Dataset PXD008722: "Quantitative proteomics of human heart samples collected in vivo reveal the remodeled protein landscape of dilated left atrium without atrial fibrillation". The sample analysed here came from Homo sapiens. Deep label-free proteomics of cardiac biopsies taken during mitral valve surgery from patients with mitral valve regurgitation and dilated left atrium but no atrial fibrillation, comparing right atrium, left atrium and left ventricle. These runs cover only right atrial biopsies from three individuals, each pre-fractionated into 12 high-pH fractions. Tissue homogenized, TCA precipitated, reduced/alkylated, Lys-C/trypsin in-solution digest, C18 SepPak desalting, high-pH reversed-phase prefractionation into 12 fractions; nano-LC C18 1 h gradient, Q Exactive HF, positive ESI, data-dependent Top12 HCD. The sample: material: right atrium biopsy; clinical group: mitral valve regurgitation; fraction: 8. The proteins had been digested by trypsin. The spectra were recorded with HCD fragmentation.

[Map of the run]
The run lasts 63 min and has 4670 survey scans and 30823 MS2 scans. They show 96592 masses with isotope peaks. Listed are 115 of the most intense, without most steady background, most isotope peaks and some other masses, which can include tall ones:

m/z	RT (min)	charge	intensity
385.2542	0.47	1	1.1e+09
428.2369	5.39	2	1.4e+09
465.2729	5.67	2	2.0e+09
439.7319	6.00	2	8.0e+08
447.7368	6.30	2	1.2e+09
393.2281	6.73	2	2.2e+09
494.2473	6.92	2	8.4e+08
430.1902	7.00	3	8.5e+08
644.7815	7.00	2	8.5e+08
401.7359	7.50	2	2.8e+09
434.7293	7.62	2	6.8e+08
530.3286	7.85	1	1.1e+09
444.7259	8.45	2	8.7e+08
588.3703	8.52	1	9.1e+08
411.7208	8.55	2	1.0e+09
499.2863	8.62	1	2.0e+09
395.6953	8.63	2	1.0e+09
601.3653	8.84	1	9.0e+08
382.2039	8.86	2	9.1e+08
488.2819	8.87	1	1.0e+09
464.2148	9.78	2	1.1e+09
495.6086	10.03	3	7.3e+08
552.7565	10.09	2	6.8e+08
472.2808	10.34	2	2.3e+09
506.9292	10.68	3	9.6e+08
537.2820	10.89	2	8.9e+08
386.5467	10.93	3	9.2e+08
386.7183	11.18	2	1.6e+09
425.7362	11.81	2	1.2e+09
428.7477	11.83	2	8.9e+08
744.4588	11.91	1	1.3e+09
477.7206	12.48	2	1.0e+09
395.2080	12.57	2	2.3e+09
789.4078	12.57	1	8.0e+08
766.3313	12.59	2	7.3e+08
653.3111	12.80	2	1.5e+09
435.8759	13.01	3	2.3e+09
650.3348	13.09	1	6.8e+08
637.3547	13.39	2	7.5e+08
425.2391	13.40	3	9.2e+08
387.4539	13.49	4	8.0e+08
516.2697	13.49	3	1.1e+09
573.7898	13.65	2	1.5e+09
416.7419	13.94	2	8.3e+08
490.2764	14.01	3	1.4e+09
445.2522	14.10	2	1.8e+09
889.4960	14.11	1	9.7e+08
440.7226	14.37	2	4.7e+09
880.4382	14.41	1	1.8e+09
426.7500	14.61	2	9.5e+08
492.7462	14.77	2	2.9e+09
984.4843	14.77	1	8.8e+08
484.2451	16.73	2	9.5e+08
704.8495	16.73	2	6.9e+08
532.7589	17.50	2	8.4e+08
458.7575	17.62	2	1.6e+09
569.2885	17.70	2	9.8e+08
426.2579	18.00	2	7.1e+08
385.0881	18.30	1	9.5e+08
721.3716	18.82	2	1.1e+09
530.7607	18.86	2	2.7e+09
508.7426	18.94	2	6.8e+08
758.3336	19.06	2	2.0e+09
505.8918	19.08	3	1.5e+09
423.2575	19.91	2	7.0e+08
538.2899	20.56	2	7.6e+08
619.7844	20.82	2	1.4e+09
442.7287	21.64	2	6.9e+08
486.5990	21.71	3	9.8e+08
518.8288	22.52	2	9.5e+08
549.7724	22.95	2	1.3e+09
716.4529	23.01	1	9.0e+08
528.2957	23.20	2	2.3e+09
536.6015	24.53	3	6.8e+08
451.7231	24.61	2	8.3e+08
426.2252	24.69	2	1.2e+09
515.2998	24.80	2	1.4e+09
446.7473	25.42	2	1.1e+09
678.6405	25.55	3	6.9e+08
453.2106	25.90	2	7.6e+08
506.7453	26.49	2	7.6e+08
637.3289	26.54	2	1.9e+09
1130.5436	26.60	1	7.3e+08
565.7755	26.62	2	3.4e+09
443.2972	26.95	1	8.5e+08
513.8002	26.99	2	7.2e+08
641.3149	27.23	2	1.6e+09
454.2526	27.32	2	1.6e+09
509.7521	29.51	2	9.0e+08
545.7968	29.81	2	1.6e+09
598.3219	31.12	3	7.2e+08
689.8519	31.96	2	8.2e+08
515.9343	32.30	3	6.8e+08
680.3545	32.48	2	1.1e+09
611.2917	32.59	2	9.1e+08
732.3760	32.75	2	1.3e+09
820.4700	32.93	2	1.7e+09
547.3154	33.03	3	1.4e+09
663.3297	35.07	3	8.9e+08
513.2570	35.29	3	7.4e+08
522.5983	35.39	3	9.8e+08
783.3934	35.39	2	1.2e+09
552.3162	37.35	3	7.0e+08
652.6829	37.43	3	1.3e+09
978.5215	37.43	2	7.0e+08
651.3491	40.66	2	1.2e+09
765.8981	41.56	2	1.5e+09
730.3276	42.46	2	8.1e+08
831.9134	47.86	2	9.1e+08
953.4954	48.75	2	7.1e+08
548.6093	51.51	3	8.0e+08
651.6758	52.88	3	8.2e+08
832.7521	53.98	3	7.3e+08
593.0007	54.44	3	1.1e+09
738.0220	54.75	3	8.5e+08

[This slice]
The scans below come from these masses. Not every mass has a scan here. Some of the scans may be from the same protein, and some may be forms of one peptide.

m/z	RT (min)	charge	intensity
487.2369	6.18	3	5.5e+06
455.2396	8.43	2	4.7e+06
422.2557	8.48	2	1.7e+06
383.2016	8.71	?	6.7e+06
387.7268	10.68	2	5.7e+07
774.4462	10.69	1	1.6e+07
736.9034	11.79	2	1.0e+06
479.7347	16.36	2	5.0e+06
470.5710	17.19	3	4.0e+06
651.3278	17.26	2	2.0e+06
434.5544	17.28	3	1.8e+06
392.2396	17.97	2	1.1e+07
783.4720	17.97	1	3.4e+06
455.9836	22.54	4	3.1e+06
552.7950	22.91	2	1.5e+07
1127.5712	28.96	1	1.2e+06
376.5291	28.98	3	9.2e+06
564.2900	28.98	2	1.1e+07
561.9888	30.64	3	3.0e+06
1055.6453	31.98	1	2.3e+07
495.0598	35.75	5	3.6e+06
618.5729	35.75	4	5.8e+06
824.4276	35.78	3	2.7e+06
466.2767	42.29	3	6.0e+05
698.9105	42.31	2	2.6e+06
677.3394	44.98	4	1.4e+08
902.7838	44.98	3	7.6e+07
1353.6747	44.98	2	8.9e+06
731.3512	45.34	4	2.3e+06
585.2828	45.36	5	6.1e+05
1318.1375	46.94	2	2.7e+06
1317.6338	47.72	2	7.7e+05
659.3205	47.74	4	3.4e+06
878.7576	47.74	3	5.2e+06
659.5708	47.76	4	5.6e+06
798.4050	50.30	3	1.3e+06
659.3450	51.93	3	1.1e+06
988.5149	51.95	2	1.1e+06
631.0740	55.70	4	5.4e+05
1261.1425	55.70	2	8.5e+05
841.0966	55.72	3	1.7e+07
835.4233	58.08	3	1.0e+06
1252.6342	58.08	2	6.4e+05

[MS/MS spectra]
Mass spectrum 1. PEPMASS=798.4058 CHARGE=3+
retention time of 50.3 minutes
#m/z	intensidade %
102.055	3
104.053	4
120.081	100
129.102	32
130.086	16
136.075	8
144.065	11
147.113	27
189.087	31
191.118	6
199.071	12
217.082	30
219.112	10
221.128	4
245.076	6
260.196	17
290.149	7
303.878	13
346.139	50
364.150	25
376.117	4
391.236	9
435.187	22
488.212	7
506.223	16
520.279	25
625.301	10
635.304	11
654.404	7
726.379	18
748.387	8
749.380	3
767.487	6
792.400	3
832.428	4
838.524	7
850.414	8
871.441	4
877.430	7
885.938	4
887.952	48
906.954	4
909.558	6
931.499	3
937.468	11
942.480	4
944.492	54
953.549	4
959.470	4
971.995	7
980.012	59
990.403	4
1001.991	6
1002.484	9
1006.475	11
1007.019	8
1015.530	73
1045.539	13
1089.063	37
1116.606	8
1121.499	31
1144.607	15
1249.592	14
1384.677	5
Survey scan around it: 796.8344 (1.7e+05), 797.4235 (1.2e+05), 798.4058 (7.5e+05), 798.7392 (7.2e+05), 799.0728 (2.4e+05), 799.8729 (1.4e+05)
Best candidate: DTFAALGRVNVKN(deam)EEIDEMIK [99%]
Explained peaks:
102.055  imm. E
104.053  imm. M
120.081  imm. F
129.102  y1-H2O
130.086  y1-NH3
147.113  y1
189.087  a2
191.118  internal FA-CO
199.071  b2-H2O
217.082  b2
219.112  internal FA
245.076  internal N(deam)E
260.196  y2
290.149  internal FAA
346.139  b3-H2O
364.150  b3
376.117  internal DEM
391.236  y3
435.187  b4
488.212  b5-H2O
506.223  b5
520.279  y4
625.301  y10^2
635.304  y5
726.379  y19^3
748.387  y6
792.400  parent-H2O^3
832.428  b8
871.441  b16-NH3^2
877.430  y7
887.952  y15^2
931.499  b9
937.468  b17^2
944.492  y16^2
980.012  y17^2
1001.991  b18^2
1006.475  y8
1007.019  y18-NH3^2
1015.530  y18^2
1045.539  b10
1089.063  y19^2
1116.606  a11
1121.499  y9
1144.607  b11
1249.592  y10

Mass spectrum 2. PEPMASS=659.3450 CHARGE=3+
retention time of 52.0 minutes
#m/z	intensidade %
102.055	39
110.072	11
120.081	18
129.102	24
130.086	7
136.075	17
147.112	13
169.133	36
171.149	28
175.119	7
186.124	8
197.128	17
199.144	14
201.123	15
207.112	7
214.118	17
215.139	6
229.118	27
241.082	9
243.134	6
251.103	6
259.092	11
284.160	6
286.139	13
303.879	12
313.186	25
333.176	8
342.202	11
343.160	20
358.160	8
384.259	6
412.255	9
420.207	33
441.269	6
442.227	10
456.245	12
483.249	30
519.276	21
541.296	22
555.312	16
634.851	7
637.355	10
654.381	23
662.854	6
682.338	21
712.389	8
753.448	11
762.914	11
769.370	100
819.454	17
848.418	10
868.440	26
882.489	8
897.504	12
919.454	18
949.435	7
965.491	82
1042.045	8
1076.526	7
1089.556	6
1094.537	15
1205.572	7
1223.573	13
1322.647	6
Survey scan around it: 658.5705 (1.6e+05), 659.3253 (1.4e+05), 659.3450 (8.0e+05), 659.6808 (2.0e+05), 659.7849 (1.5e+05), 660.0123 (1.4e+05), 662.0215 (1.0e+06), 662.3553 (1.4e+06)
Best candidate: VVNVEIVEEPVSYVSGEK [99%]
Explained peaks:
102.055  imm. E
129.102  y1-H2O
130.086  y1-NH3
136.075  imm. Y
147.112  y1
169.133  internal PV-CO
171.149  a2
186.124  internal VN-CO
197.128  internal PV
199.144  b2
201.123  internal VE-CO
214.118  internal VN
215.139  internal EI-CO
229.118  internal VE
241.082  internal EE-H2O
243.134  internal EI
251.103  internal SY
259.092  internal EE
284.160  internal PVS
313.186  b3
333.176  y3
342.202  internal VEI
343.160  internal NVE
358.160  internal VEE
384.259  a4
412.255  b4
420.207  y4
441.269  internal VEIV
442.227  internal VNVE
456.245  internal NVEI
483.249  y9^2
519.276  y5
541.296  b5
637.355  b6-NH3
654.381  b6
682.338  y6
753.448  b7
769.370  y7
868.440  y8
882.489  b8
965.491  y9
1076.526  y10-H2O
1094.537  y10
1205.572  y11-H2O
1223.573  y11
1322.647  y12

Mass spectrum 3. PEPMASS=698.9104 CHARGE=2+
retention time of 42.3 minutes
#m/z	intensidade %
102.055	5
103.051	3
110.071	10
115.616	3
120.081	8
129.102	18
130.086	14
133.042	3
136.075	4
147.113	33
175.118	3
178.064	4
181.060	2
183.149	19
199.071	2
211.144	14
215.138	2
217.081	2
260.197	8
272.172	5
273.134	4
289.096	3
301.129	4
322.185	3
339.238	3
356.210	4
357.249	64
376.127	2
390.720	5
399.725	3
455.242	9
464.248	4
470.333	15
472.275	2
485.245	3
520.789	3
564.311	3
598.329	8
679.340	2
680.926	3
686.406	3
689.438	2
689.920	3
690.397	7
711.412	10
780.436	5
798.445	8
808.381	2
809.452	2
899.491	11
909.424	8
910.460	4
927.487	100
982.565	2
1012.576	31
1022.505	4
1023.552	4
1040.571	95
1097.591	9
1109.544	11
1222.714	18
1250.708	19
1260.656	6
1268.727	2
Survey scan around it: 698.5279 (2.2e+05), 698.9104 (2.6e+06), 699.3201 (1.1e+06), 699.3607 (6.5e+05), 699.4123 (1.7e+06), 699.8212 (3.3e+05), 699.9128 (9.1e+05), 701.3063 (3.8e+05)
Best candidate: RAQEILSQ(deam)LPIK [99%]
Explained peaks:
102.055  imm. E
129.102  y1-H2O
130.086  y1-NH3
147.113  y1
183.149  internal LP-CO
199.071  internal SQ(deam)-H2O
211.144  internal LP
217.081  internal SQ(deam)
260.197  y2
339.238  y3-H2O
357.249  y3
390.720  b7-H2O^2
399.725  b7^2
455.242  b8-H2O^2
464.248  b8^2
470.333  y4
485.245  b4
520.789  b9^2
598.329  b5
686.406  y6
690.397  parent-NH3^2
711.412  b6
780.436  b7-H2O
798.445  b7
899.491  a8
910.460  b8-NH3
927.487  b8
1012.576  a9
1023.552  b9-NH3
1040.571  b9
1222.714  a11
1250.708  b11

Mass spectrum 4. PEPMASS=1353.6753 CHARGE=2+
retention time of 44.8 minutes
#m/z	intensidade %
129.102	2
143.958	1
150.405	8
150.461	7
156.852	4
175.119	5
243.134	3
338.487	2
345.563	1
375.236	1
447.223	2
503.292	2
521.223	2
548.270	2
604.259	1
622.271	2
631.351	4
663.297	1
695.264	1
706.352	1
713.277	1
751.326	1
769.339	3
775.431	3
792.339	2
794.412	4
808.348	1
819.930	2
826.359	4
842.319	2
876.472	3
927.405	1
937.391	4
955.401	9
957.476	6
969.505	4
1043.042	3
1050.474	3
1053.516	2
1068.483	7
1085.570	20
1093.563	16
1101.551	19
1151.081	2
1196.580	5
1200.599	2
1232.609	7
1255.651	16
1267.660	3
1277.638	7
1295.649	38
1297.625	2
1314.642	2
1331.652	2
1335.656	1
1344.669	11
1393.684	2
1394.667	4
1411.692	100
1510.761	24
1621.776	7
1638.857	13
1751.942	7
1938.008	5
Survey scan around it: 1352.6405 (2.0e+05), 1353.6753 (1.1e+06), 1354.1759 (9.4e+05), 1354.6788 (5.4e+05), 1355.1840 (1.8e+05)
Best candidate: IEYDTFGELKVPNDKYYGAQTVR [99%]
Explained peaks:
175.119  y1
243.134  b2
375.236  y3
447.223  internal FGEL
503.292  y4
521.223  b4
604.259  b5-H2O
622.271  b5
631.351  y6
706.352  y12^2
751.326  b6-H2O
769.339  b6
794.412  y7
808.348  b7-H2O
819.930  y14^2
826.359  b7
876.472  y15^2
927.405  a8
937.391  b8-H2O
955.401  b8
957.476  y8
969.505  y17^2
1043.042  y18^2
1050.474  b9-H2O
1068.483  b9
1085.570  y9
1093.563  y19^2
1151.081  y20^2
1196.580  b10
1200.599  y10
1232.609  y21^2
1267.660  a11
1277.638  b11-H2O
1295.649  b11
1297.625  y11-NH3
1314.642  y11
1344.669  parent-H2O^2
1393.684  y12-H2O
1394.667  y12-NH3
1411.692  y12
1510.761  y13
1621.776  b14
1638.857  y14
1751.942  y15
1938.008  y17

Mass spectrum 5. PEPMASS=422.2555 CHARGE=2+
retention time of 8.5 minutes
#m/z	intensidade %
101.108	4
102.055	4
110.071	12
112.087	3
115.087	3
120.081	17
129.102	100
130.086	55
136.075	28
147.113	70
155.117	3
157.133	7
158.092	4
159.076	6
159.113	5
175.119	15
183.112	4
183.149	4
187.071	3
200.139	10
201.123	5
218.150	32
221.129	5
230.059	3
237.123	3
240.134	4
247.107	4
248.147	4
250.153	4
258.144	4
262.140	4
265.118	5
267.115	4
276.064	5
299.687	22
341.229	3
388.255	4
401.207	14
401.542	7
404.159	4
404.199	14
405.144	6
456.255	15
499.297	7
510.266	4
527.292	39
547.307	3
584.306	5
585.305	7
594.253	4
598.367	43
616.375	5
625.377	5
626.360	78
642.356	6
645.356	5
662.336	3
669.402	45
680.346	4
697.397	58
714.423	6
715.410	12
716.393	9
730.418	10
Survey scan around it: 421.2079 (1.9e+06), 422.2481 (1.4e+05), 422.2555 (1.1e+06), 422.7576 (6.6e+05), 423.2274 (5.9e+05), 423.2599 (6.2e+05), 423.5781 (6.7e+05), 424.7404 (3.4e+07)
Best candidate: ALRDAVAK [99%]
Explained peaks:
101.108  imm. K
112.087  imm. R-NH3
129.102  y1-H2O
130.086  y1-NH3
147.113  y1
157.133  a2
159.076  internal DA-CO
187.071  internal DA
200.139  y2-H2O
201.123  y2-NH3
218.150  y2
341.229  b3
388.255  y4
456.255  b4
499.297  a5
510.266  b5-NH3
527.292  b5
598.367  a6
626.360  b6
642.356  y6-NH3
669.402  a7
697.397  b7

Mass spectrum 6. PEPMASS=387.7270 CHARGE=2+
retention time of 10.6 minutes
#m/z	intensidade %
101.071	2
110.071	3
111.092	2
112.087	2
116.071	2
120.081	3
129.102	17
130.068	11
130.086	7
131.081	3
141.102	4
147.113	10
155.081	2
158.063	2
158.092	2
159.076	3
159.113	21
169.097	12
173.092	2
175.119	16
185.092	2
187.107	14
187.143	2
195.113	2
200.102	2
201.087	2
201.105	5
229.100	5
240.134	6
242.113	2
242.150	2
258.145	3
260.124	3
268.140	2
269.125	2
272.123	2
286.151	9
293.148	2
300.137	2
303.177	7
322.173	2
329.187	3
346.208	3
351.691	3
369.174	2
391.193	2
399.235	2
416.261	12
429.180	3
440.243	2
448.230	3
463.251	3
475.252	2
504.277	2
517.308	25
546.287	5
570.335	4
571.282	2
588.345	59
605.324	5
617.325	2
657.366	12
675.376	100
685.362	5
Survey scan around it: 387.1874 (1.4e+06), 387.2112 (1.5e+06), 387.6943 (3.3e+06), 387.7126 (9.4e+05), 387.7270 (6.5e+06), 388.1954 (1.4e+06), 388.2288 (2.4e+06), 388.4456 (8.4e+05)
Best candidate: VSATIQR [99%]
Explained peaks:
101.071  imm. Q
112.087  imm. R-NH3
131.081  internal SA-CO
155.081  internal AT-H2O
158.092  y1-NH3
159.076  internal SA
159.113  a2
169.097  b2-H2O
173.092  internal AT
175.119  y1
187.107  b2
240.134  b3-H2O
242.113  internal SAT-H2O
242.150  internal IQ
258.145  b3
260.124  internal SAT
286.151  y2-NH3
303.177  y2
329.187  y6-H2O^2
399.235  y3-NH3
416.261  y3
517.308  y4
570.335  y5-H2O
588.345  y5
657.366  y6-H2O
675.376  y6

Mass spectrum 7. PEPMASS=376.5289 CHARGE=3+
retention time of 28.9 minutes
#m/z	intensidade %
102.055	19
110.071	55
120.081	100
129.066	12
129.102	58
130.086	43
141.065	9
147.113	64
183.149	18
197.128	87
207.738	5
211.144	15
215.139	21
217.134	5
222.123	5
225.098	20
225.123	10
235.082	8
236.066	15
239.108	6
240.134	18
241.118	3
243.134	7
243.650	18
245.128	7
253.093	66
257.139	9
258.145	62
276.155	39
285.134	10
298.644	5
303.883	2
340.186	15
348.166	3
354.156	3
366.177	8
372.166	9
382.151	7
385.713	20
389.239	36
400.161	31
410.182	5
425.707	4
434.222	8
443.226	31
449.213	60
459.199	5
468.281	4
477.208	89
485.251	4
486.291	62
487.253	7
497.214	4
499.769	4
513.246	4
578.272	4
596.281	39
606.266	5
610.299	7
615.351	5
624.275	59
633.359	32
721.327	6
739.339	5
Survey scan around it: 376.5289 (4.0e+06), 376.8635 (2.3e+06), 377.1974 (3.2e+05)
Best candidate: ELDHFPLEK [99%]
Explained peaks:
102.055  a1
110.071  imm. H
120.081  imm. F
129.102  y1-H2O
130.086  y1-NH3
147.113  y1
183.149  internal PL-CO
211.144  internal PL
215.139  a2
217.134  internal FP-CO
225.098  internal DH-CO
225.123  b2-H2O
239.108  b4-H2O^2
243.134  b2
243.650  y4^2
245.128  internal FP
253.093  internal DH
257.139  internal HF-CO
258.145  y2-H2O
276.155  y2
285.134  internal HF
340.186  internal PLE
366.177  internal LDH
385.713  y6^2
389.239  y3
400.161  internal DHF
434.222  y7-H2O^2
443.226  y7^2
468.281  y4-H2O
477.208  b4-H2O
486.291  y4
487.253  internal FPLE
497.214  internal DHFP
499.769  y8^2
513.246  internal LDHF
615.351  y5-H2O
624.275  b5-H2O
633.359  y5
721.327  b6-H2O
739.339  b6

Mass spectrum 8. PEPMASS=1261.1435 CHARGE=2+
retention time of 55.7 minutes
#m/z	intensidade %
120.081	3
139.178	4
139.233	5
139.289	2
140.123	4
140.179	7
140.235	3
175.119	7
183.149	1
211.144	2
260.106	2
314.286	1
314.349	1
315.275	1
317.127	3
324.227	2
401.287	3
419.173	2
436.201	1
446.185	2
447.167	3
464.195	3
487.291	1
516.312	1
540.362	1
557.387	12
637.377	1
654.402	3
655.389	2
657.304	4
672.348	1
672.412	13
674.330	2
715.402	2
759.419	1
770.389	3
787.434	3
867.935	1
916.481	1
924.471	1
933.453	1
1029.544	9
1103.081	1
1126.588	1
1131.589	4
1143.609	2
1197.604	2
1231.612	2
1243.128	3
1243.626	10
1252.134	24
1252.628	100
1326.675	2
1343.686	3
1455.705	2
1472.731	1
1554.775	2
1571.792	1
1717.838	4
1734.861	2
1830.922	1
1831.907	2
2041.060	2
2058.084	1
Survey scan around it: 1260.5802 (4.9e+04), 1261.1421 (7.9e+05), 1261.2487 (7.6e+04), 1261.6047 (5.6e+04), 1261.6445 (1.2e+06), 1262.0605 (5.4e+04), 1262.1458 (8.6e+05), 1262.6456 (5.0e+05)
Best candidate: QMGFPLIYVEAEQVEDDRLLR [99%]
Explained peaks:
120.081  imm. F
175.119  y1
183.149  internal PL-CO
211.144  internal PL
260.106  b2
317.127  b3
324.227  internal PLI
401.287  y3
436.201  a4
446.185  b4-H2O
447.167  b4-NH3
464.195  b4
487.291  internal PLIY
540.362  y4-NH3
557.387  y4
654.402  y5-H2O
655.389  y5-NH3
657.304  b6-NH3
672.348  y11^2
672.412  y5
674.330  b6
715.402  internal PLIYVE
770.389  b7-NH3
787.434  y6
867.935  y14^2
916.481  y7
924.471  y15^2
933.453  b8-NH3
1029.544  y17^2
1103.081  y18^2
1126.588  y9-NH3
1131.589  y19^2
1143.609  y9
1231.612  b11-H2O
1252.134  parent-H2O^2
1252.628  parent-NH3^2
1343.686  y11
1455.705  y12-NH3
1472.731  y12
1554.775  y13-NH3
1571.792  y13
1830.922  y15-NH3
2041.060  y17-NH3
2058.084  y17

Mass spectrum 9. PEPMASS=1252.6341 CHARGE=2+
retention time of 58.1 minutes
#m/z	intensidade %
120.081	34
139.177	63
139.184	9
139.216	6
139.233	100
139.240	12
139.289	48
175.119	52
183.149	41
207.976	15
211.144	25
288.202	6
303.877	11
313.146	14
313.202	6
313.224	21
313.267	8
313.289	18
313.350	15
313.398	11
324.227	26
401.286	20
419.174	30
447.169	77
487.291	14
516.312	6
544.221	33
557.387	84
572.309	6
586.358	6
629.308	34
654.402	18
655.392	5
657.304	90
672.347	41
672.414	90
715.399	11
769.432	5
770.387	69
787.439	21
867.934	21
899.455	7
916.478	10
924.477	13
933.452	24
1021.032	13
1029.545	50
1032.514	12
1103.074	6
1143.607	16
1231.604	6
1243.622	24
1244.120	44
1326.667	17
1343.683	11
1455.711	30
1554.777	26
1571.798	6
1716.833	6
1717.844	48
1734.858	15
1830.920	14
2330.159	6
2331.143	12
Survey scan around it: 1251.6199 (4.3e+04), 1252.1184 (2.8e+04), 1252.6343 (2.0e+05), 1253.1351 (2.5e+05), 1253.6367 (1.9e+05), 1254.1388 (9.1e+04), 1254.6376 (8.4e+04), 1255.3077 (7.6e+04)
Relative to scan 8, this peptide measures about 17.02 Da lighter. The peaks in common include scan 8's y9, y11, y11^2, y13, y14^2, y15^2, y17^2 and y18^2. Shifted by that mass: scan 8's b4 to 447.169, b6 to 657.304.
Best candidate: (pyro)-QMGFPLIYVEAEQVEDDRLLR [90%]
Explained peaks:
120.081  imm. F
175.119  y1
183.149  internal PL-CO
211.144  internal PL
288.202  y2
324.227  internal PLI
401.286  y3
419.174  a4
447.169  b4
487.291  internal PLIY
544.221  b5
557.387  y4
586.358  internal PLIYV
629.308  a6
654.402  y5-H2O
655.392  y5-NH3
657.304  b6
672.347  y11^2
672.414  y5
715.399  internal PLIYVE
769.432  y6-H2O
770.387  b7
787.439  y6
867.934  y14^2
899.455  y7-NH3
916.478  y7
924.477  y15^2
933.452  b8
1021.032  y17-NH3^2
1029.545  y17^2
1032.514  b9
1103.074  y18^2
1143.607  y9
1243.622  parent-H2O^2
1244.120  parent-NH3^2
1326.667  y11-NH3
1343.683  y11
1455.711  y12-NH3
1554.777  y13-NH3
1571.798  y13
1734.858  y14
1830.920  y15-NH3

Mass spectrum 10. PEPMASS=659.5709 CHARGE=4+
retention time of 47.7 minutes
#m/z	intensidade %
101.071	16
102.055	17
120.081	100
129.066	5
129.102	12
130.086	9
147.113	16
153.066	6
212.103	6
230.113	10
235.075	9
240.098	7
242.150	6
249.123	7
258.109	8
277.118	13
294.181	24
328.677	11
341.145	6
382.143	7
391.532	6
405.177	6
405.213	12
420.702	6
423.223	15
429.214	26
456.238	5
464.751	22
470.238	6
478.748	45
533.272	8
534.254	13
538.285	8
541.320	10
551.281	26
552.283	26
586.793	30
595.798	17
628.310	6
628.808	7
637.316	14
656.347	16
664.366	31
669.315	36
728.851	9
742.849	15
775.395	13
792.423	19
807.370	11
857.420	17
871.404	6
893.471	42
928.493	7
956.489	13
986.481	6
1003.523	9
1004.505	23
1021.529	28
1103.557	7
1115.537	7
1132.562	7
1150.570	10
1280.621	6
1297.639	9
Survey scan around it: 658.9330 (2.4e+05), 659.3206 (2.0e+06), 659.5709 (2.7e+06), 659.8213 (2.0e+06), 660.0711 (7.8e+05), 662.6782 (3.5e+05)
Best candidate: KRAGGAN(deam)SNVFSM(ox)FEQTQIQEFK selected as M+1 [90%]
Explained peaks:
101.071  imm. Q
102.055  imm. E
120.081  imm. F
129.066  internal AG
129.102  y1-H2O
130.086  y1-NH3
147.113  y1
212.103  internal QT-H2O
230.113  internal QT
235.075  internal SM(ox)
240.098  internal EQ-H2O
242.150  internal QI
249.123  internal FE-CO
258.109  internal EQ
277.118  internal FE
294.181  y2
328.677  b7^2
382.143  internal FSM(ox)
405.177  internal FEQ
405.213  y3-H2O
420.702  b9-NH3^2
423.223  y3
429.214  b9^2
470.238  b10-NH3^2
478.748  b10^2
533.272  y4-H2O
534.254  y4-NH3
541.320  b6
551.281  y4
552.283  b11^2
586.793  b12-H2O^2
595.798  b12^2
656.347  b7
664.366  y5
669.315  b13^2
742.849  b14^2
775.395  y6-NH3
792.423  y6
807.370  b15^2
857.420  b9
871.404  b16^2
893.471  y7
928.493  a10
956.489  b10
1003.523  y8-H2O
1004.505  y8-NH3
1021.529  y8
1103.557  b11
1132.562  y9-H2O
1150.570  y9
1280.621  y10-NH3
1297.639  y10

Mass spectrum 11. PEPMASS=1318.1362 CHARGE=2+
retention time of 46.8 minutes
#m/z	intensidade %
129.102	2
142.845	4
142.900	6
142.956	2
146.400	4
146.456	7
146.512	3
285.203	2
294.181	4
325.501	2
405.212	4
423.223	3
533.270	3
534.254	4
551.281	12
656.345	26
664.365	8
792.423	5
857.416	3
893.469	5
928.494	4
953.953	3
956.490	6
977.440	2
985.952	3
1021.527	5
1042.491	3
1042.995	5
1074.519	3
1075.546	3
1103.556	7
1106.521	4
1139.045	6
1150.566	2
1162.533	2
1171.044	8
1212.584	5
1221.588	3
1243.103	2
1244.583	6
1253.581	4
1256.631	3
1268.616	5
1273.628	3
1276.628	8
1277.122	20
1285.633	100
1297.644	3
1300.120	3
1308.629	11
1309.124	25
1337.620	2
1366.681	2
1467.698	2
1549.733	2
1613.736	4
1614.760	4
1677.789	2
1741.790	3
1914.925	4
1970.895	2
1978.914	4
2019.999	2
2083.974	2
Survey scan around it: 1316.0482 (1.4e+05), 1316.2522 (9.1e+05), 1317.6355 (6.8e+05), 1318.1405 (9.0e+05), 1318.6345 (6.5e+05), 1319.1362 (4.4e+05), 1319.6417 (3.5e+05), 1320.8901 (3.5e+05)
Best candidate: KRAGGAN(deam)SNVFSM(ox)FEQTQIQEFK selected as M+1 [90%]
Explained peaks:
129.102  y1-H2O
285.203  b2
294.181  y2
405.212  y3-H2O
423.223  y3
533.270  y4-H2O
534.254  y4-NH3
551.281  y4
656.345  b7
664.365  y5
792.423  y6
857.416  b9
893.469  y7
928.494  a10
956.490  b10
977.440  b18-NH3^2
985.952  b18^2
1021.527  y8
1042.491  b19^2
1042.995  b19^2 M+1
1103.556  b11
1106.521  b20^2
1150.566  y9
1162.533  b21-NH3^2
1171.044  b21^2
1221.588  y22-CH4SO^2
1244.583  b22^2
1253.581  y22^2
1273.628  b13-CH4SO
1285.633  parent-CH4SO^2
1297.644  y10
1308.629  parent-H2O^2
1309.124  parent-NH3^2
1337.620  b13
1467.698  y12-CH4SO
1549.733  b15-CH4SO
1613.736  b15
1677.789  b16-CH4SO
1741.790  b16
1914.925  y16-CH4SO
1970.895  b18
1978.914  y16
2083.974  b19

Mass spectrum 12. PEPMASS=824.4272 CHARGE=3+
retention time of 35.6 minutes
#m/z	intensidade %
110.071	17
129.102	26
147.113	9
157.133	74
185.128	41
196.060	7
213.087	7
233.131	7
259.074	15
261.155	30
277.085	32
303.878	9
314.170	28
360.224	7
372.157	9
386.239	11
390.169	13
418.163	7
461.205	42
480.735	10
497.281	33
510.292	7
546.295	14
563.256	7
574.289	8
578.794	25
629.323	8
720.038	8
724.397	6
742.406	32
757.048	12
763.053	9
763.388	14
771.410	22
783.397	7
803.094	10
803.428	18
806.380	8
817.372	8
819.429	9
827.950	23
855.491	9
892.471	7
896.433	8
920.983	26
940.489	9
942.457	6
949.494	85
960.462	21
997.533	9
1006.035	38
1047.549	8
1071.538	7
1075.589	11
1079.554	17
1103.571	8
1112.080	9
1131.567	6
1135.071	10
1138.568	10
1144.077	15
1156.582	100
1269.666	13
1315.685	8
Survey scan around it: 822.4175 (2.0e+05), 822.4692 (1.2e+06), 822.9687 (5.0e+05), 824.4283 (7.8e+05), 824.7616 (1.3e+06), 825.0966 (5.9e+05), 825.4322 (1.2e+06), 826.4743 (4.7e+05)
Best candidate: AIEM(ox)LGGELGSKIPVHPNDHVNK [99%]
Explained peaks:
110.071  imm. H
129.102  y1-H2O
147.113  y1
157.133  a2
185.128  b2
259.074  internal EM(ox)-H2O
261.155  y2
277.085  internal EM(ox)
314.170  b3
360.224  y3
372.157  internal IEM(ox)-H2O
386.239  internal LGSK
390.169  internal IEM(ox)
461.205  b4
480.735  y8^2
497.281  y4
510.292  b5-CH4SO
546.295  a5
563.256  internal PNDHV
574.289  b5
578.794  y10^2
720.038  y20^3
763.053  y21^3
763.388  y21^3 M+1
771.410  y14^2
803.094  parent-CH4SO^3
803.428  parent-CH4SO^3 M+1
806.380  y7-NH3
817.372  b8
827.950  y15^2
892.471  y16^2
920.983  y17^2
940.489  y18-H2O^2
942.457  y8-H2O
949.494  y18^2
960.462  y8
997.533  y19-NH3^2
1006.035  y19^2
1047.549  y20-CH4SO^2
1079.554  y20^2
1112.080  y21-CH4SO^2
1135.071  y21-H2O^2
1138.568  y10-H2O
1144.077  y21^2
1156.582  y10
1269.666  y11
1315.685  b13

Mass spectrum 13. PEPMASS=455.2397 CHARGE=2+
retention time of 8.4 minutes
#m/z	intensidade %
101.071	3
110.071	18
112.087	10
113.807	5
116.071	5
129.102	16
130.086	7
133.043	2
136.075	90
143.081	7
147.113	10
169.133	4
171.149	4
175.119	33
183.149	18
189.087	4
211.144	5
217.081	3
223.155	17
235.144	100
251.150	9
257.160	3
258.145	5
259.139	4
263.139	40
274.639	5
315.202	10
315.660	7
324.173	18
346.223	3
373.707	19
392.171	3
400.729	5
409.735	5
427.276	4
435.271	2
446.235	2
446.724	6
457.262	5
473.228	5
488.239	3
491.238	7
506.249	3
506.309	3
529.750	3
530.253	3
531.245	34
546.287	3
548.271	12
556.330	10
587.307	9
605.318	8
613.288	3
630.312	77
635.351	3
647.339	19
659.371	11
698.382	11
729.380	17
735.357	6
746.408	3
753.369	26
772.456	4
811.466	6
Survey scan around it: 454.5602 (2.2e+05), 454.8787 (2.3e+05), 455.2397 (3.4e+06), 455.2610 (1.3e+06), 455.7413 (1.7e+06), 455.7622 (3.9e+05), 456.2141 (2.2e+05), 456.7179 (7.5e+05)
Best candidate: YVVGC(cam)RR [75%]; else other [25%]
Explained peaks:
112.087  imm. R-NH3
133.043  imm. C(cam)
136.075  imm. Y
175.119  y1
235.144  a2
263.139  b2
274.639  y4^2
315.660  y5-NH3^2
324.173  y5^2
373.707  y6^2
446.235  parent-H2O^2
446.724  parent-NH3^2
473.228  internal VGC(cam)R
531.245  y4-NH3
548.271  y4
630.312  y5-NH3
647.339  y5
729.380  y6-NH3
735.357  b6
746.408  y6
Looks chimeric with: HILAAEQK [z=2] - y1 147.113, b2 251.150, b4 435.271, b5 506.309, y5 546.287, b6 635.351, y6 659.371, y7 772.456

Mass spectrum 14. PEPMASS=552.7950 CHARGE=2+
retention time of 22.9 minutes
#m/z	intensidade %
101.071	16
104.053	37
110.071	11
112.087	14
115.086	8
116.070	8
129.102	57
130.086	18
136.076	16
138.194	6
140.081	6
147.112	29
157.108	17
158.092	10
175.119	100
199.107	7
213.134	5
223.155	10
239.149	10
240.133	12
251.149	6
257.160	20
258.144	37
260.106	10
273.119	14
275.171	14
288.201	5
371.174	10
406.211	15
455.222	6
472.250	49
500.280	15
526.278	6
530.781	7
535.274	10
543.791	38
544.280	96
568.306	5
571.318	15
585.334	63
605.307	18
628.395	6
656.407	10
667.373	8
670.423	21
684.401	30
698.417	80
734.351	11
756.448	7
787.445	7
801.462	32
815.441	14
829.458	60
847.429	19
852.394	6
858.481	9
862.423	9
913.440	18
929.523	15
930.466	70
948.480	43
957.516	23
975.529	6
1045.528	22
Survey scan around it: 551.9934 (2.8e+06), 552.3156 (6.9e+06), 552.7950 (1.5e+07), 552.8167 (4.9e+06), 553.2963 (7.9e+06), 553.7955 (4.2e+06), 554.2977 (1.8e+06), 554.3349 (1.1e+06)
Best candidate: RTIEALMDR [99%]
Explained peaks:
104.053  imm. M
112.087  imm. R-NH3
157.108  y1-H2O
158.092  y1-NH3
175.119  y1
273.119  y2-NH3
500.280  b4
543.791  parent-H2O^2
544.280  parent-NH3^2
571.318  b5
605.307  y5
656.407  a6
667.373  b6-NH3
684.401  b6
734.351  y6
787.445  a7
815.441  b7
847.429  y7
913.440  b8-NH3
930.466  b8
948.480  y8
Looks chimeric with: RVTDIIMQK [z=2] - y1 147.112, y2 275.171, y3 406.211, b4 472.250, b5 585.334, b6 698.417, b7 829.458, b8 957.516

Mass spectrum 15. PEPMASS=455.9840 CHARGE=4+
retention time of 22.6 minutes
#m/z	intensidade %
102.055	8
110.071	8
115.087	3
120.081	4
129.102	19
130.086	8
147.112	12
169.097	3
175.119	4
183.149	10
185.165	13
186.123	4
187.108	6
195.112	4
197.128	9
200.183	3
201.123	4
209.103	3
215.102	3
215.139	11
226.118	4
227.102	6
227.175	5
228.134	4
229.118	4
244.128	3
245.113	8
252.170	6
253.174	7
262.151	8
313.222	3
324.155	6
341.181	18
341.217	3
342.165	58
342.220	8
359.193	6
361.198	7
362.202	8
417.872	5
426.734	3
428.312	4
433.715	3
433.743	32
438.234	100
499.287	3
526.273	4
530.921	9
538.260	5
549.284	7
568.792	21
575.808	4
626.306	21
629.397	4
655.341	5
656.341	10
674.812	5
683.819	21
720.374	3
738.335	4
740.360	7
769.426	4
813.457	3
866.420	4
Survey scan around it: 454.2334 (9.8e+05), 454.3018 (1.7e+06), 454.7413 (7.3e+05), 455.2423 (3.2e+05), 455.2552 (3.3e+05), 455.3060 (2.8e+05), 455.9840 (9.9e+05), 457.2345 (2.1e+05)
Best candidate: unidentified

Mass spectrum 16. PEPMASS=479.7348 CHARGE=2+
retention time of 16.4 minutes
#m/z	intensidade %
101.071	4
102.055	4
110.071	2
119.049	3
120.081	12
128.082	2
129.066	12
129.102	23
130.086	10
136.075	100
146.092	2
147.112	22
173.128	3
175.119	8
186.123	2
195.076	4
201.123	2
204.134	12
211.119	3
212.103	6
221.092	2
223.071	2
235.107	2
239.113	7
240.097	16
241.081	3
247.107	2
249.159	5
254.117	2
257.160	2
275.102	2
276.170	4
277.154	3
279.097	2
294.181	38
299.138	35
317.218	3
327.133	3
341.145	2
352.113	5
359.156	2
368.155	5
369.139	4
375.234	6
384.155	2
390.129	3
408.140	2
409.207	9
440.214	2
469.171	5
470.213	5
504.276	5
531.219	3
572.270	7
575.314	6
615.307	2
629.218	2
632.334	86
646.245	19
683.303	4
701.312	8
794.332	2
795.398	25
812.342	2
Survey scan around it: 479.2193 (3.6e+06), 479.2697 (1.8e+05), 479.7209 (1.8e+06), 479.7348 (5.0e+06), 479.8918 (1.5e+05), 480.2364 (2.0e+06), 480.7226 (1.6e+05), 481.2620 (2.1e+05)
Best candidate: YYGAQ(deam)TVR [99%]
Explained peaks:
101.071  internal GA-CO
129.066  internal GA
136.075  imm. Y
173.128  internal TV-CO
175.119  y1
201.123  internal TV
221.092  internal YG
257.160  y2-NH3
299.138  a2
327.133  b2
359.156  internal GAQ(deam)T
375.234  y3
384.155  b3
504.276  y4
575.314  y5
615.307  y6-NH3
632.334  y6
795.398  y7

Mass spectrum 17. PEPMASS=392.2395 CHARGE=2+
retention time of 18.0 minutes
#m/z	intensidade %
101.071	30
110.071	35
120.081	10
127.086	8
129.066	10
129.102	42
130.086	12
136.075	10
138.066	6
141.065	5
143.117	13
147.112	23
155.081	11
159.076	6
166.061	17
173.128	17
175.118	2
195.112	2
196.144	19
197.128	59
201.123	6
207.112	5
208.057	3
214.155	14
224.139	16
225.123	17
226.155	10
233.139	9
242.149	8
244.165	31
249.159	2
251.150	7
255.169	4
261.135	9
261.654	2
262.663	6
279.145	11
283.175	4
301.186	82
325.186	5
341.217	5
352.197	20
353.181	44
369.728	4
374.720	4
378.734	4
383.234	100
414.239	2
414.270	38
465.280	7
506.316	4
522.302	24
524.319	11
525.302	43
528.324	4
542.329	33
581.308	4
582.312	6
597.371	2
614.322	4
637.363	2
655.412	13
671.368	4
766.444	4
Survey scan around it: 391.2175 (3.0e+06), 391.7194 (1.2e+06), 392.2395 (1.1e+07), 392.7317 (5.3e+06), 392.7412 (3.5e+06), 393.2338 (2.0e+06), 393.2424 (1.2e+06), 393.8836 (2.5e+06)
Best candidate: QLQLGPK [99%]
Explained peaks:
101.071  a1
127.086  internal GP-CO
129.102  y1-H2O
130.086  y1-NH3
147.112  y1
155.081  internal GP
214.155  a2
224.139  b2-H2O
225.123  b2-NH3
226.155  y2-H2O
242.149  b2
244.165  y2
283.175  y3-H2O
301.186  y3
352.197  b3-H2O
353.181  b3-NH3
383.234  parent-H2O^2
414.270  y4
465.280  b4-H2O
522.302  b5-H2O
525.302  y5-NH3
542.329  y5
637.363  b6
655.412  y6

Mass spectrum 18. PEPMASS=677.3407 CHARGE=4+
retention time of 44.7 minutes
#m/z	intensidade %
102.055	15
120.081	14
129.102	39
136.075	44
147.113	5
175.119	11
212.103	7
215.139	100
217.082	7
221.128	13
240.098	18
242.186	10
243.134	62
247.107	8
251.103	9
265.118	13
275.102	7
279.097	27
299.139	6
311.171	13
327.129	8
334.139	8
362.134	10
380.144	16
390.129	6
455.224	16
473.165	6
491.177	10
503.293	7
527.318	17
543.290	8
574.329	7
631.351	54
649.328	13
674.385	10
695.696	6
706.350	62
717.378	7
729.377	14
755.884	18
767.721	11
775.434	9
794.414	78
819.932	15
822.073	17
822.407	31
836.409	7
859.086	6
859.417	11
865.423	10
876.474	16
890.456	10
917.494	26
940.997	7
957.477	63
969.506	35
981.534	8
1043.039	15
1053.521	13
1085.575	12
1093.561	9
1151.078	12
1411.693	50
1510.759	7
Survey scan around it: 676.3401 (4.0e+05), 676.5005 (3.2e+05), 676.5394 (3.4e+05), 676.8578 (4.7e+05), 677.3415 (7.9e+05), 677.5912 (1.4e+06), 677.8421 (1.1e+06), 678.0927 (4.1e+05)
Same neutral mass as scan 4, at another charge and at about the same time. Recurring here: scan 4's y12^2, y13, y14^2, y15^2, y17^2, y18^2, y19^2 and y20^2.
Best candidate: IEYDTFGELKVPNDKYYGAQTVR [99%]
Explained peaks:
102.055  imm. E
120.081  imm. F
136.075  imm. Y
175.119  y1
212.103  internal PN
215.139  a2
217.082  internal DT
242.186  internal LK
243.134  b2
251.103  internal YD-CO
279.097  internal YD
311.171  internal VPN
327.129  internal PND
334.139  internal FGE
362.134  internal YDT-H2O
380.144  internal YDT
455.224  internal PNDK
503.293  y4
543.290  y9^2
574.329  y5
631.351  y6
695.696  y18^3
706.350  y12^2
729.377  y19^3
755.884  y13^2
767.721  y20^3
794.414  y7
819.932  y14^2
822.073  y21^3
822.407  y21^3 M+1
876.474  y15^2
940.997  y16^2
957.477  y8
969.506  y17^2
1043.039  y18^2
1085.575  y9
1093.561  y19^2
1151.078  y20^2
1411.693  y12
1510.759  y13

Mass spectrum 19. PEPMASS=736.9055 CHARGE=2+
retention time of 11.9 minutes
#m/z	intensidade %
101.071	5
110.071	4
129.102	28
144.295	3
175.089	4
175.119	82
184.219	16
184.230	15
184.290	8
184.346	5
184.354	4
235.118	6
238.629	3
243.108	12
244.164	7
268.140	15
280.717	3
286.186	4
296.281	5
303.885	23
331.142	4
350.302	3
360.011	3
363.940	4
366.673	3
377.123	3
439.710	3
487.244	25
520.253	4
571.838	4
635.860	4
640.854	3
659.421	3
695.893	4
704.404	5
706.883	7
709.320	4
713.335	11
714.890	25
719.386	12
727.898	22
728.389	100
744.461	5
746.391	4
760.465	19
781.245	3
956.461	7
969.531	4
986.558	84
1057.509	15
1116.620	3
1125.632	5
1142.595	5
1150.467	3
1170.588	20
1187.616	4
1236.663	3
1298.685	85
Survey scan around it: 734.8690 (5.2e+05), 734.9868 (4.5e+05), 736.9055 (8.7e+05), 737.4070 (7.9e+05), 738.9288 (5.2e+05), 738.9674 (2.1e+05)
Best candidate: AMQRPETAATLKR [99%]
Explained peaks:
101.071  imm. Q
175.089  a2
175.119  y1
286.186  y2-NH3
331.142  b3
487.244  b4
520.253  b10-H2O^2
571.838  y10^2
635.860  y11^2
659.421  y6
713.335  b6
727.898  parent-H2O^2
728.389  parent-NH3^2
760.465  y7
956.461  b9
969.531  y9-NH3
986.558  y9
1057.509  b10
1125.632  y10-NH3
1142.595  a11
1170.588  b11
1298.685  b12

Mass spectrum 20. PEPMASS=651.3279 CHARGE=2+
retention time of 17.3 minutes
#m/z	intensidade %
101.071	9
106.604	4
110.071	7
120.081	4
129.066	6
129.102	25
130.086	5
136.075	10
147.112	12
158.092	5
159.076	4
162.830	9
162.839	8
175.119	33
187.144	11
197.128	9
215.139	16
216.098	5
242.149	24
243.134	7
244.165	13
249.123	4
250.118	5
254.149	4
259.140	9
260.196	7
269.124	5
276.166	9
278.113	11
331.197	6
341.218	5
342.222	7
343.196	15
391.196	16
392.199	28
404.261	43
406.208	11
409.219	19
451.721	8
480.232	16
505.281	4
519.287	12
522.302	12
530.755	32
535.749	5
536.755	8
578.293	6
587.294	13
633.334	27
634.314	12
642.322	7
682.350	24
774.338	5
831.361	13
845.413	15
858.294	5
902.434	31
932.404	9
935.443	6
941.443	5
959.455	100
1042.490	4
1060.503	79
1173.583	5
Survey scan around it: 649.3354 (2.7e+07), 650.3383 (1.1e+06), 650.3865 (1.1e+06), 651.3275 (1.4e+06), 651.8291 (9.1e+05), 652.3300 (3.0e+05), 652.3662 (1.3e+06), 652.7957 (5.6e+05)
Best candidate: GALTGGYYDTRK [99%]
Explained peaks:
101.071  a2
129.066  b2
129.102  y1-H2O
130.086  y1-NH3
136.075  imm. Y
147.112  y1
159.076  internal TG
187.144  internal LT-CO
197.128  internal LT-H2O
215.139  internal LT
216.098  internal TGG
242.149  b3
278.113  internal GGY
343.196  b4
404.261  y3
451.721  y7^2
480.232  y8^2
519.287  y4
530.755  y9^2
578.293  y10-H2O^2
587.294  y10^2
642.322  parent-H2O^2
682.350  y5
845.413  y6
902.434  y7
941.443  y8-H2O
959.455  y8
1042.490  y9-H2O
1060.503  y9
1173.583  y10

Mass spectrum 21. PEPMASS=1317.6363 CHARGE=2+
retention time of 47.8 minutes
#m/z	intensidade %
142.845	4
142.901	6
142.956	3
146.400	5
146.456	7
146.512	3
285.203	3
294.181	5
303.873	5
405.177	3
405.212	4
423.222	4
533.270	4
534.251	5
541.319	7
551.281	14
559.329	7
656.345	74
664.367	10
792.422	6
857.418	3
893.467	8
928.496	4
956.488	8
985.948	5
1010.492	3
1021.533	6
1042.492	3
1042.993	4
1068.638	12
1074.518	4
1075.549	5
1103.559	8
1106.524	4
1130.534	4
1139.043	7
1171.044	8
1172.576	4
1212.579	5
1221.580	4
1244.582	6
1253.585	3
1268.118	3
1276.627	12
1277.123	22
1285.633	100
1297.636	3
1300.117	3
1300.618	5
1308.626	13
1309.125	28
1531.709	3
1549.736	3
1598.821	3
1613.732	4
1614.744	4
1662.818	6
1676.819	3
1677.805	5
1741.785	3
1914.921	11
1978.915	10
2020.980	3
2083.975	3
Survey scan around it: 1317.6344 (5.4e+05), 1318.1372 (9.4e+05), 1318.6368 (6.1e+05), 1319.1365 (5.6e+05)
Best candidate: KRAGGAN(deam)SNVFSM(ox)FEQTQIQEFK [99%]
Explained peaks:
285.203  b2
294.181  y2
405.177  internal FEQ
405.212  y3-H2O
423.222  y3
533.270  y4-H2O
534.251  y4-NH3
541.319  b6
551.281  y4
656.345  b7
664.367  y5
792.422  y6
857.418  b9
893.467  y7
928.496  a10
956.488  b10
985.948  b18^2
1021.533  y8
1042.492  b19^2
1042.993  b19^2 M+1
1103.559  b11
1106.524  b20^2
1171.044  b21^2
1172.576  b12-H2O
1221.580  y22-CH4SO^2
1244.582  b22^2
1253.585  y22^2
1285.633  parent-CH4SO^2
1297.636  y10
1308.626  parent-H2O^2
1309.125  parent-NH3^2
1531.709  y12
1549.736  b15-CH4SO
1613.732  b15
1614.744  b15 M+1
1741.785  b16
1914.921  y16-CH4SO
1978.915  y16
2083.975  b19

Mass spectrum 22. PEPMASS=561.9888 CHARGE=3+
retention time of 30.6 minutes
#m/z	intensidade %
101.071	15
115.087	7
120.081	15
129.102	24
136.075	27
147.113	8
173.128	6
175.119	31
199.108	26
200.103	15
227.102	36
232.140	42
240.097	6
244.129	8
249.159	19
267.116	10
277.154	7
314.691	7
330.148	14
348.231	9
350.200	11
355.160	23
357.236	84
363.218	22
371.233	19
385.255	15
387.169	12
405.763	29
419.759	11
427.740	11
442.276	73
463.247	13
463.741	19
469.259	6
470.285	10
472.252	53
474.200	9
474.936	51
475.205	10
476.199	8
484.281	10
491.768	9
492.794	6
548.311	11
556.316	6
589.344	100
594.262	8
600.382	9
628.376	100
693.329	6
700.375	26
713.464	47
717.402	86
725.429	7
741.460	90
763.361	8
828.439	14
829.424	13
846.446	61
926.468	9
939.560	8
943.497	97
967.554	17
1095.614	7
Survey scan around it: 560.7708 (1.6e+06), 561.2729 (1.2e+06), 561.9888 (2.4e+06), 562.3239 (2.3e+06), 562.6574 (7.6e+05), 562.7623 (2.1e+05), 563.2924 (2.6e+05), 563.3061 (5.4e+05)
Best candidate: LRKTEIPEQFGPIR [99%]
Explained peaks:
101.071  imm. Q
120.081  imm. F
175.119  y1
199.108  internal PE-CO
227.102  internal PE
314.691  b5^2
355.160  internal PEQ
371.233  b6^2
385.255  y3
419.759  b7^2
442.276  y4
463.247  y8-H2O^2
463.741  y8-NH3^2
472.252  y8^2
484.281  b8^2
548.311  b9^2
556.316  parent-NH3^3
589.344  y5
600.382  a5
628.376  b5
700.375  y6-NH3
713.464  a6
717.402  y6
741.460  b6
828.439  y7-H2O
829.424  y7-NH3
846.446  y7
926.468  y8-NH3
939.560  a8
943.497  y8
967.554  b8
1095.614  b9

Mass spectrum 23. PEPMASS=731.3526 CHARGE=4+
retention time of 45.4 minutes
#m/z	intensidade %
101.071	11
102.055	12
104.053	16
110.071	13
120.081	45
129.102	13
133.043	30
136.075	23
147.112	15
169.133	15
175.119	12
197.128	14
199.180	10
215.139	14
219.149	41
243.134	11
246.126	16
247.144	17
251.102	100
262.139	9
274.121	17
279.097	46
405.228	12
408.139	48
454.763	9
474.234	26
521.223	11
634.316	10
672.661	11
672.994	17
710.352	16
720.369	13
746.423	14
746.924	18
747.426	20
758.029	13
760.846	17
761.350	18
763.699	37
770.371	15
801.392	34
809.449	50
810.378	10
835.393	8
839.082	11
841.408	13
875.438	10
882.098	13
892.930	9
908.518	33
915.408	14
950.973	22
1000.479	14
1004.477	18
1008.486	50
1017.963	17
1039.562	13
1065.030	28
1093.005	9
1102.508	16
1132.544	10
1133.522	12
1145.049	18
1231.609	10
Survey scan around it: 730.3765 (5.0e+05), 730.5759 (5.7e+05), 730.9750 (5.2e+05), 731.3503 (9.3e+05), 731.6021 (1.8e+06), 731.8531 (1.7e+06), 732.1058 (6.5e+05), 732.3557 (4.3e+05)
Best candidate: VFPVYNPATGEQVC(cam)EVQEADKADIDK [90%]
Explained peaks:
101.071  imm. Q
102.055  imm. E
120.081  imm. F
129.102  y1-H2O
133.043  imm. C(cam)
136.075  imm. Y
147.112  y1
219.149  a2
247.144  b2
262.139  y2
474.234  internal PVYN
720.369  b6
760.846  y13^2
761.350  y13^2 M+1
810.378  y14^2
875.438  y8
1004.477  y9
1017.963  y18^2
1093.005  y20-H2O^2
1132.544  y10
1231.609  y11
Looks chimeric with: DYELLC(cam)LDGTRKPVEEYANC(cam)HLAR [z=4] - y1 175.119, b2 279.097, b3 408.139, b4 521.223, y6 770.371, y7 841.408

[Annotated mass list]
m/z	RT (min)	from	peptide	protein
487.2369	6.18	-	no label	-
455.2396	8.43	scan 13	YVVGC(cam)RR (uncertain)	PSMC6, if the peptide is right
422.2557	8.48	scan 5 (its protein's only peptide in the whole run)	ALRDAVAK	RNF213 (rests on one peptide)
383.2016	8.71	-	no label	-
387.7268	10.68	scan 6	VSATIQR	CPT1B
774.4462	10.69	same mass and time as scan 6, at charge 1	VSATIQR	CPT1B
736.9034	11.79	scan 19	AMQRPETAATLKR	MRPS6
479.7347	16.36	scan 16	YYGAQ(deam)TVR	FH
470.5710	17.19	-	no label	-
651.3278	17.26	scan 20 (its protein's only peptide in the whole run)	GALTGGYYDTRK	SMC3 (rests on one peptide)
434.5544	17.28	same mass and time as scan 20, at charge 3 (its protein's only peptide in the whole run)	GALTGGYYDTRK	SMC3 (rests on one peptide)
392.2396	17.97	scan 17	QLQLGPK	SYNM
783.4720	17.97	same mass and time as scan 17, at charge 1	QLQLGPK	SYNM
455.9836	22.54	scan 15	no label	-
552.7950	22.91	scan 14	RTIEALMDR	MRPS6
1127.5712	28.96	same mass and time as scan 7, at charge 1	ELDHFPLEK	FECH
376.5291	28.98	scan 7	ELDHFPLEK	FECH
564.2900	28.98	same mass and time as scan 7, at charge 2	ELDHFPLEK	FECH
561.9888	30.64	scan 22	LRKTEIPEQFGPIR	EML1
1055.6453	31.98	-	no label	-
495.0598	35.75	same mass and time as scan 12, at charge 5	AIEM(ox)LGGELGSKIPVHPNDHVNK	FH
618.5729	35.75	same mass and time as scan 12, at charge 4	AIEM(ox)LGGELGSKIPVHPNDHVNK	FH
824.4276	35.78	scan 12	AIEM(ox)LGGELGSKIPVHPNDHVNK	FH
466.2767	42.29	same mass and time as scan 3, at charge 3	RAQEILSQ(deam)LPIK	GLRX
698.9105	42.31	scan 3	RAQEILSQ(deam)LPIK	GLRX
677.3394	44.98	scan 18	IEYDTFGELKVPNDKYYGAQTVR	FH
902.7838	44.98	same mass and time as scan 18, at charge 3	IEYDTFGELKVPNDKYYGAQTVR	FH
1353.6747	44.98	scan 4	IEYDTFGELKVPNDKYYGAQTVR	FH
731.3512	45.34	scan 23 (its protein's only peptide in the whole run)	VFPVYNPATGEQVC(cam)EVQEADKADIDK	ALDH1A2 (rests on one peptide)
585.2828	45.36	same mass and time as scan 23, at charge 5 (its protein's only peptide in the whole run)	VFPVYNPATGEQVC(cam)EVQEADKADIDK	ALDH1A2 (rests on one peptide)
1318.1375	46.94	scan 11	KRAGGAN(deam)SNVFSM(ox)FEQTQIQEFK selected as M+1	MYL2
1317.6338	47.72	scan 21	KRAGGAN(deam)SNVFSM(ox)FEQTQIQEFK	MYL2
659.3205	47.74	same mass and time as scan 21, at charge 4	KRAGGAN(deam)SNVFSM(ox)FEQTQIQEFK	MYL2
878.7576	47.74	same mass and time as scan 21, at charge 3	KRAGGAN(deam)SNVFSM(ox)FEQTQIQEFK	MYL2
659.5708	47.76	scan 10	KRAGGAN(deam)SNVFSM(ox)FEQTQIQEFK selected as M+1	MYL2
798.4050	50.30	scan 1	DTFAALGRVNVKN(deam)EEIDEMIK	MYL2
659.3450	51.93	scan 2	VVNVEIVEEPVSYVSGEK	SYNM
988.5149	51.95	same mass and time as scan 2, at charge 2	VVNVEIVEEPVSYVSGEK	SYNM
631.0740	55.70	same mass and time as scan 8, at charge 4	QMGFPLIYVEAEQVEDDRLLR	NPEPPS
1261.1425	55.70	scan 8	QMGFPLIYVEAEQVEDDRLLR	NPEPPS
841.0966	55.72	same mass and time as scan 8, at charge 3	QMGFPLIYVEAEQVEDDRLLR	NPEPPS
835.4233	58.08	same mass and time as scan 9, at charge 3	(pyro)-QMGFPLIYVEAEQVEDDRLLR	NPEPPS
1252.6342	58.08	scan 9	(pyro)-QMGFPLIYVEAEQVEDDRLLR	NPEPPS

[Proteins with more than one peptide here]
- Scans 1, 10, 11 and 21: 2 peptides of Myosin regulatory light chain 2, ventricular/cardiac muscle isoform (MYL2, P10916). These scans cover residues 8-30 and 51-71 of its 166 residues.
- Scans 2 and 17: 2 peptides of Synemin (SYNM, O15061). These scans cover residues 743-760 and 1264-1270 of its 1565 residues.
- Scans 4, 12, 16 and 18: 3 peptides of Fumarate hydratase, mitochondrial (FH, P07954). These scans cover residues 52-74 and 161-183 of its 510 residues.
- Scans 14 and 19: 2 peptides of Small ribosomal subunit protein bS6m (MRPS6, P82932). These scans cover residues 12-32 of its 125 residues.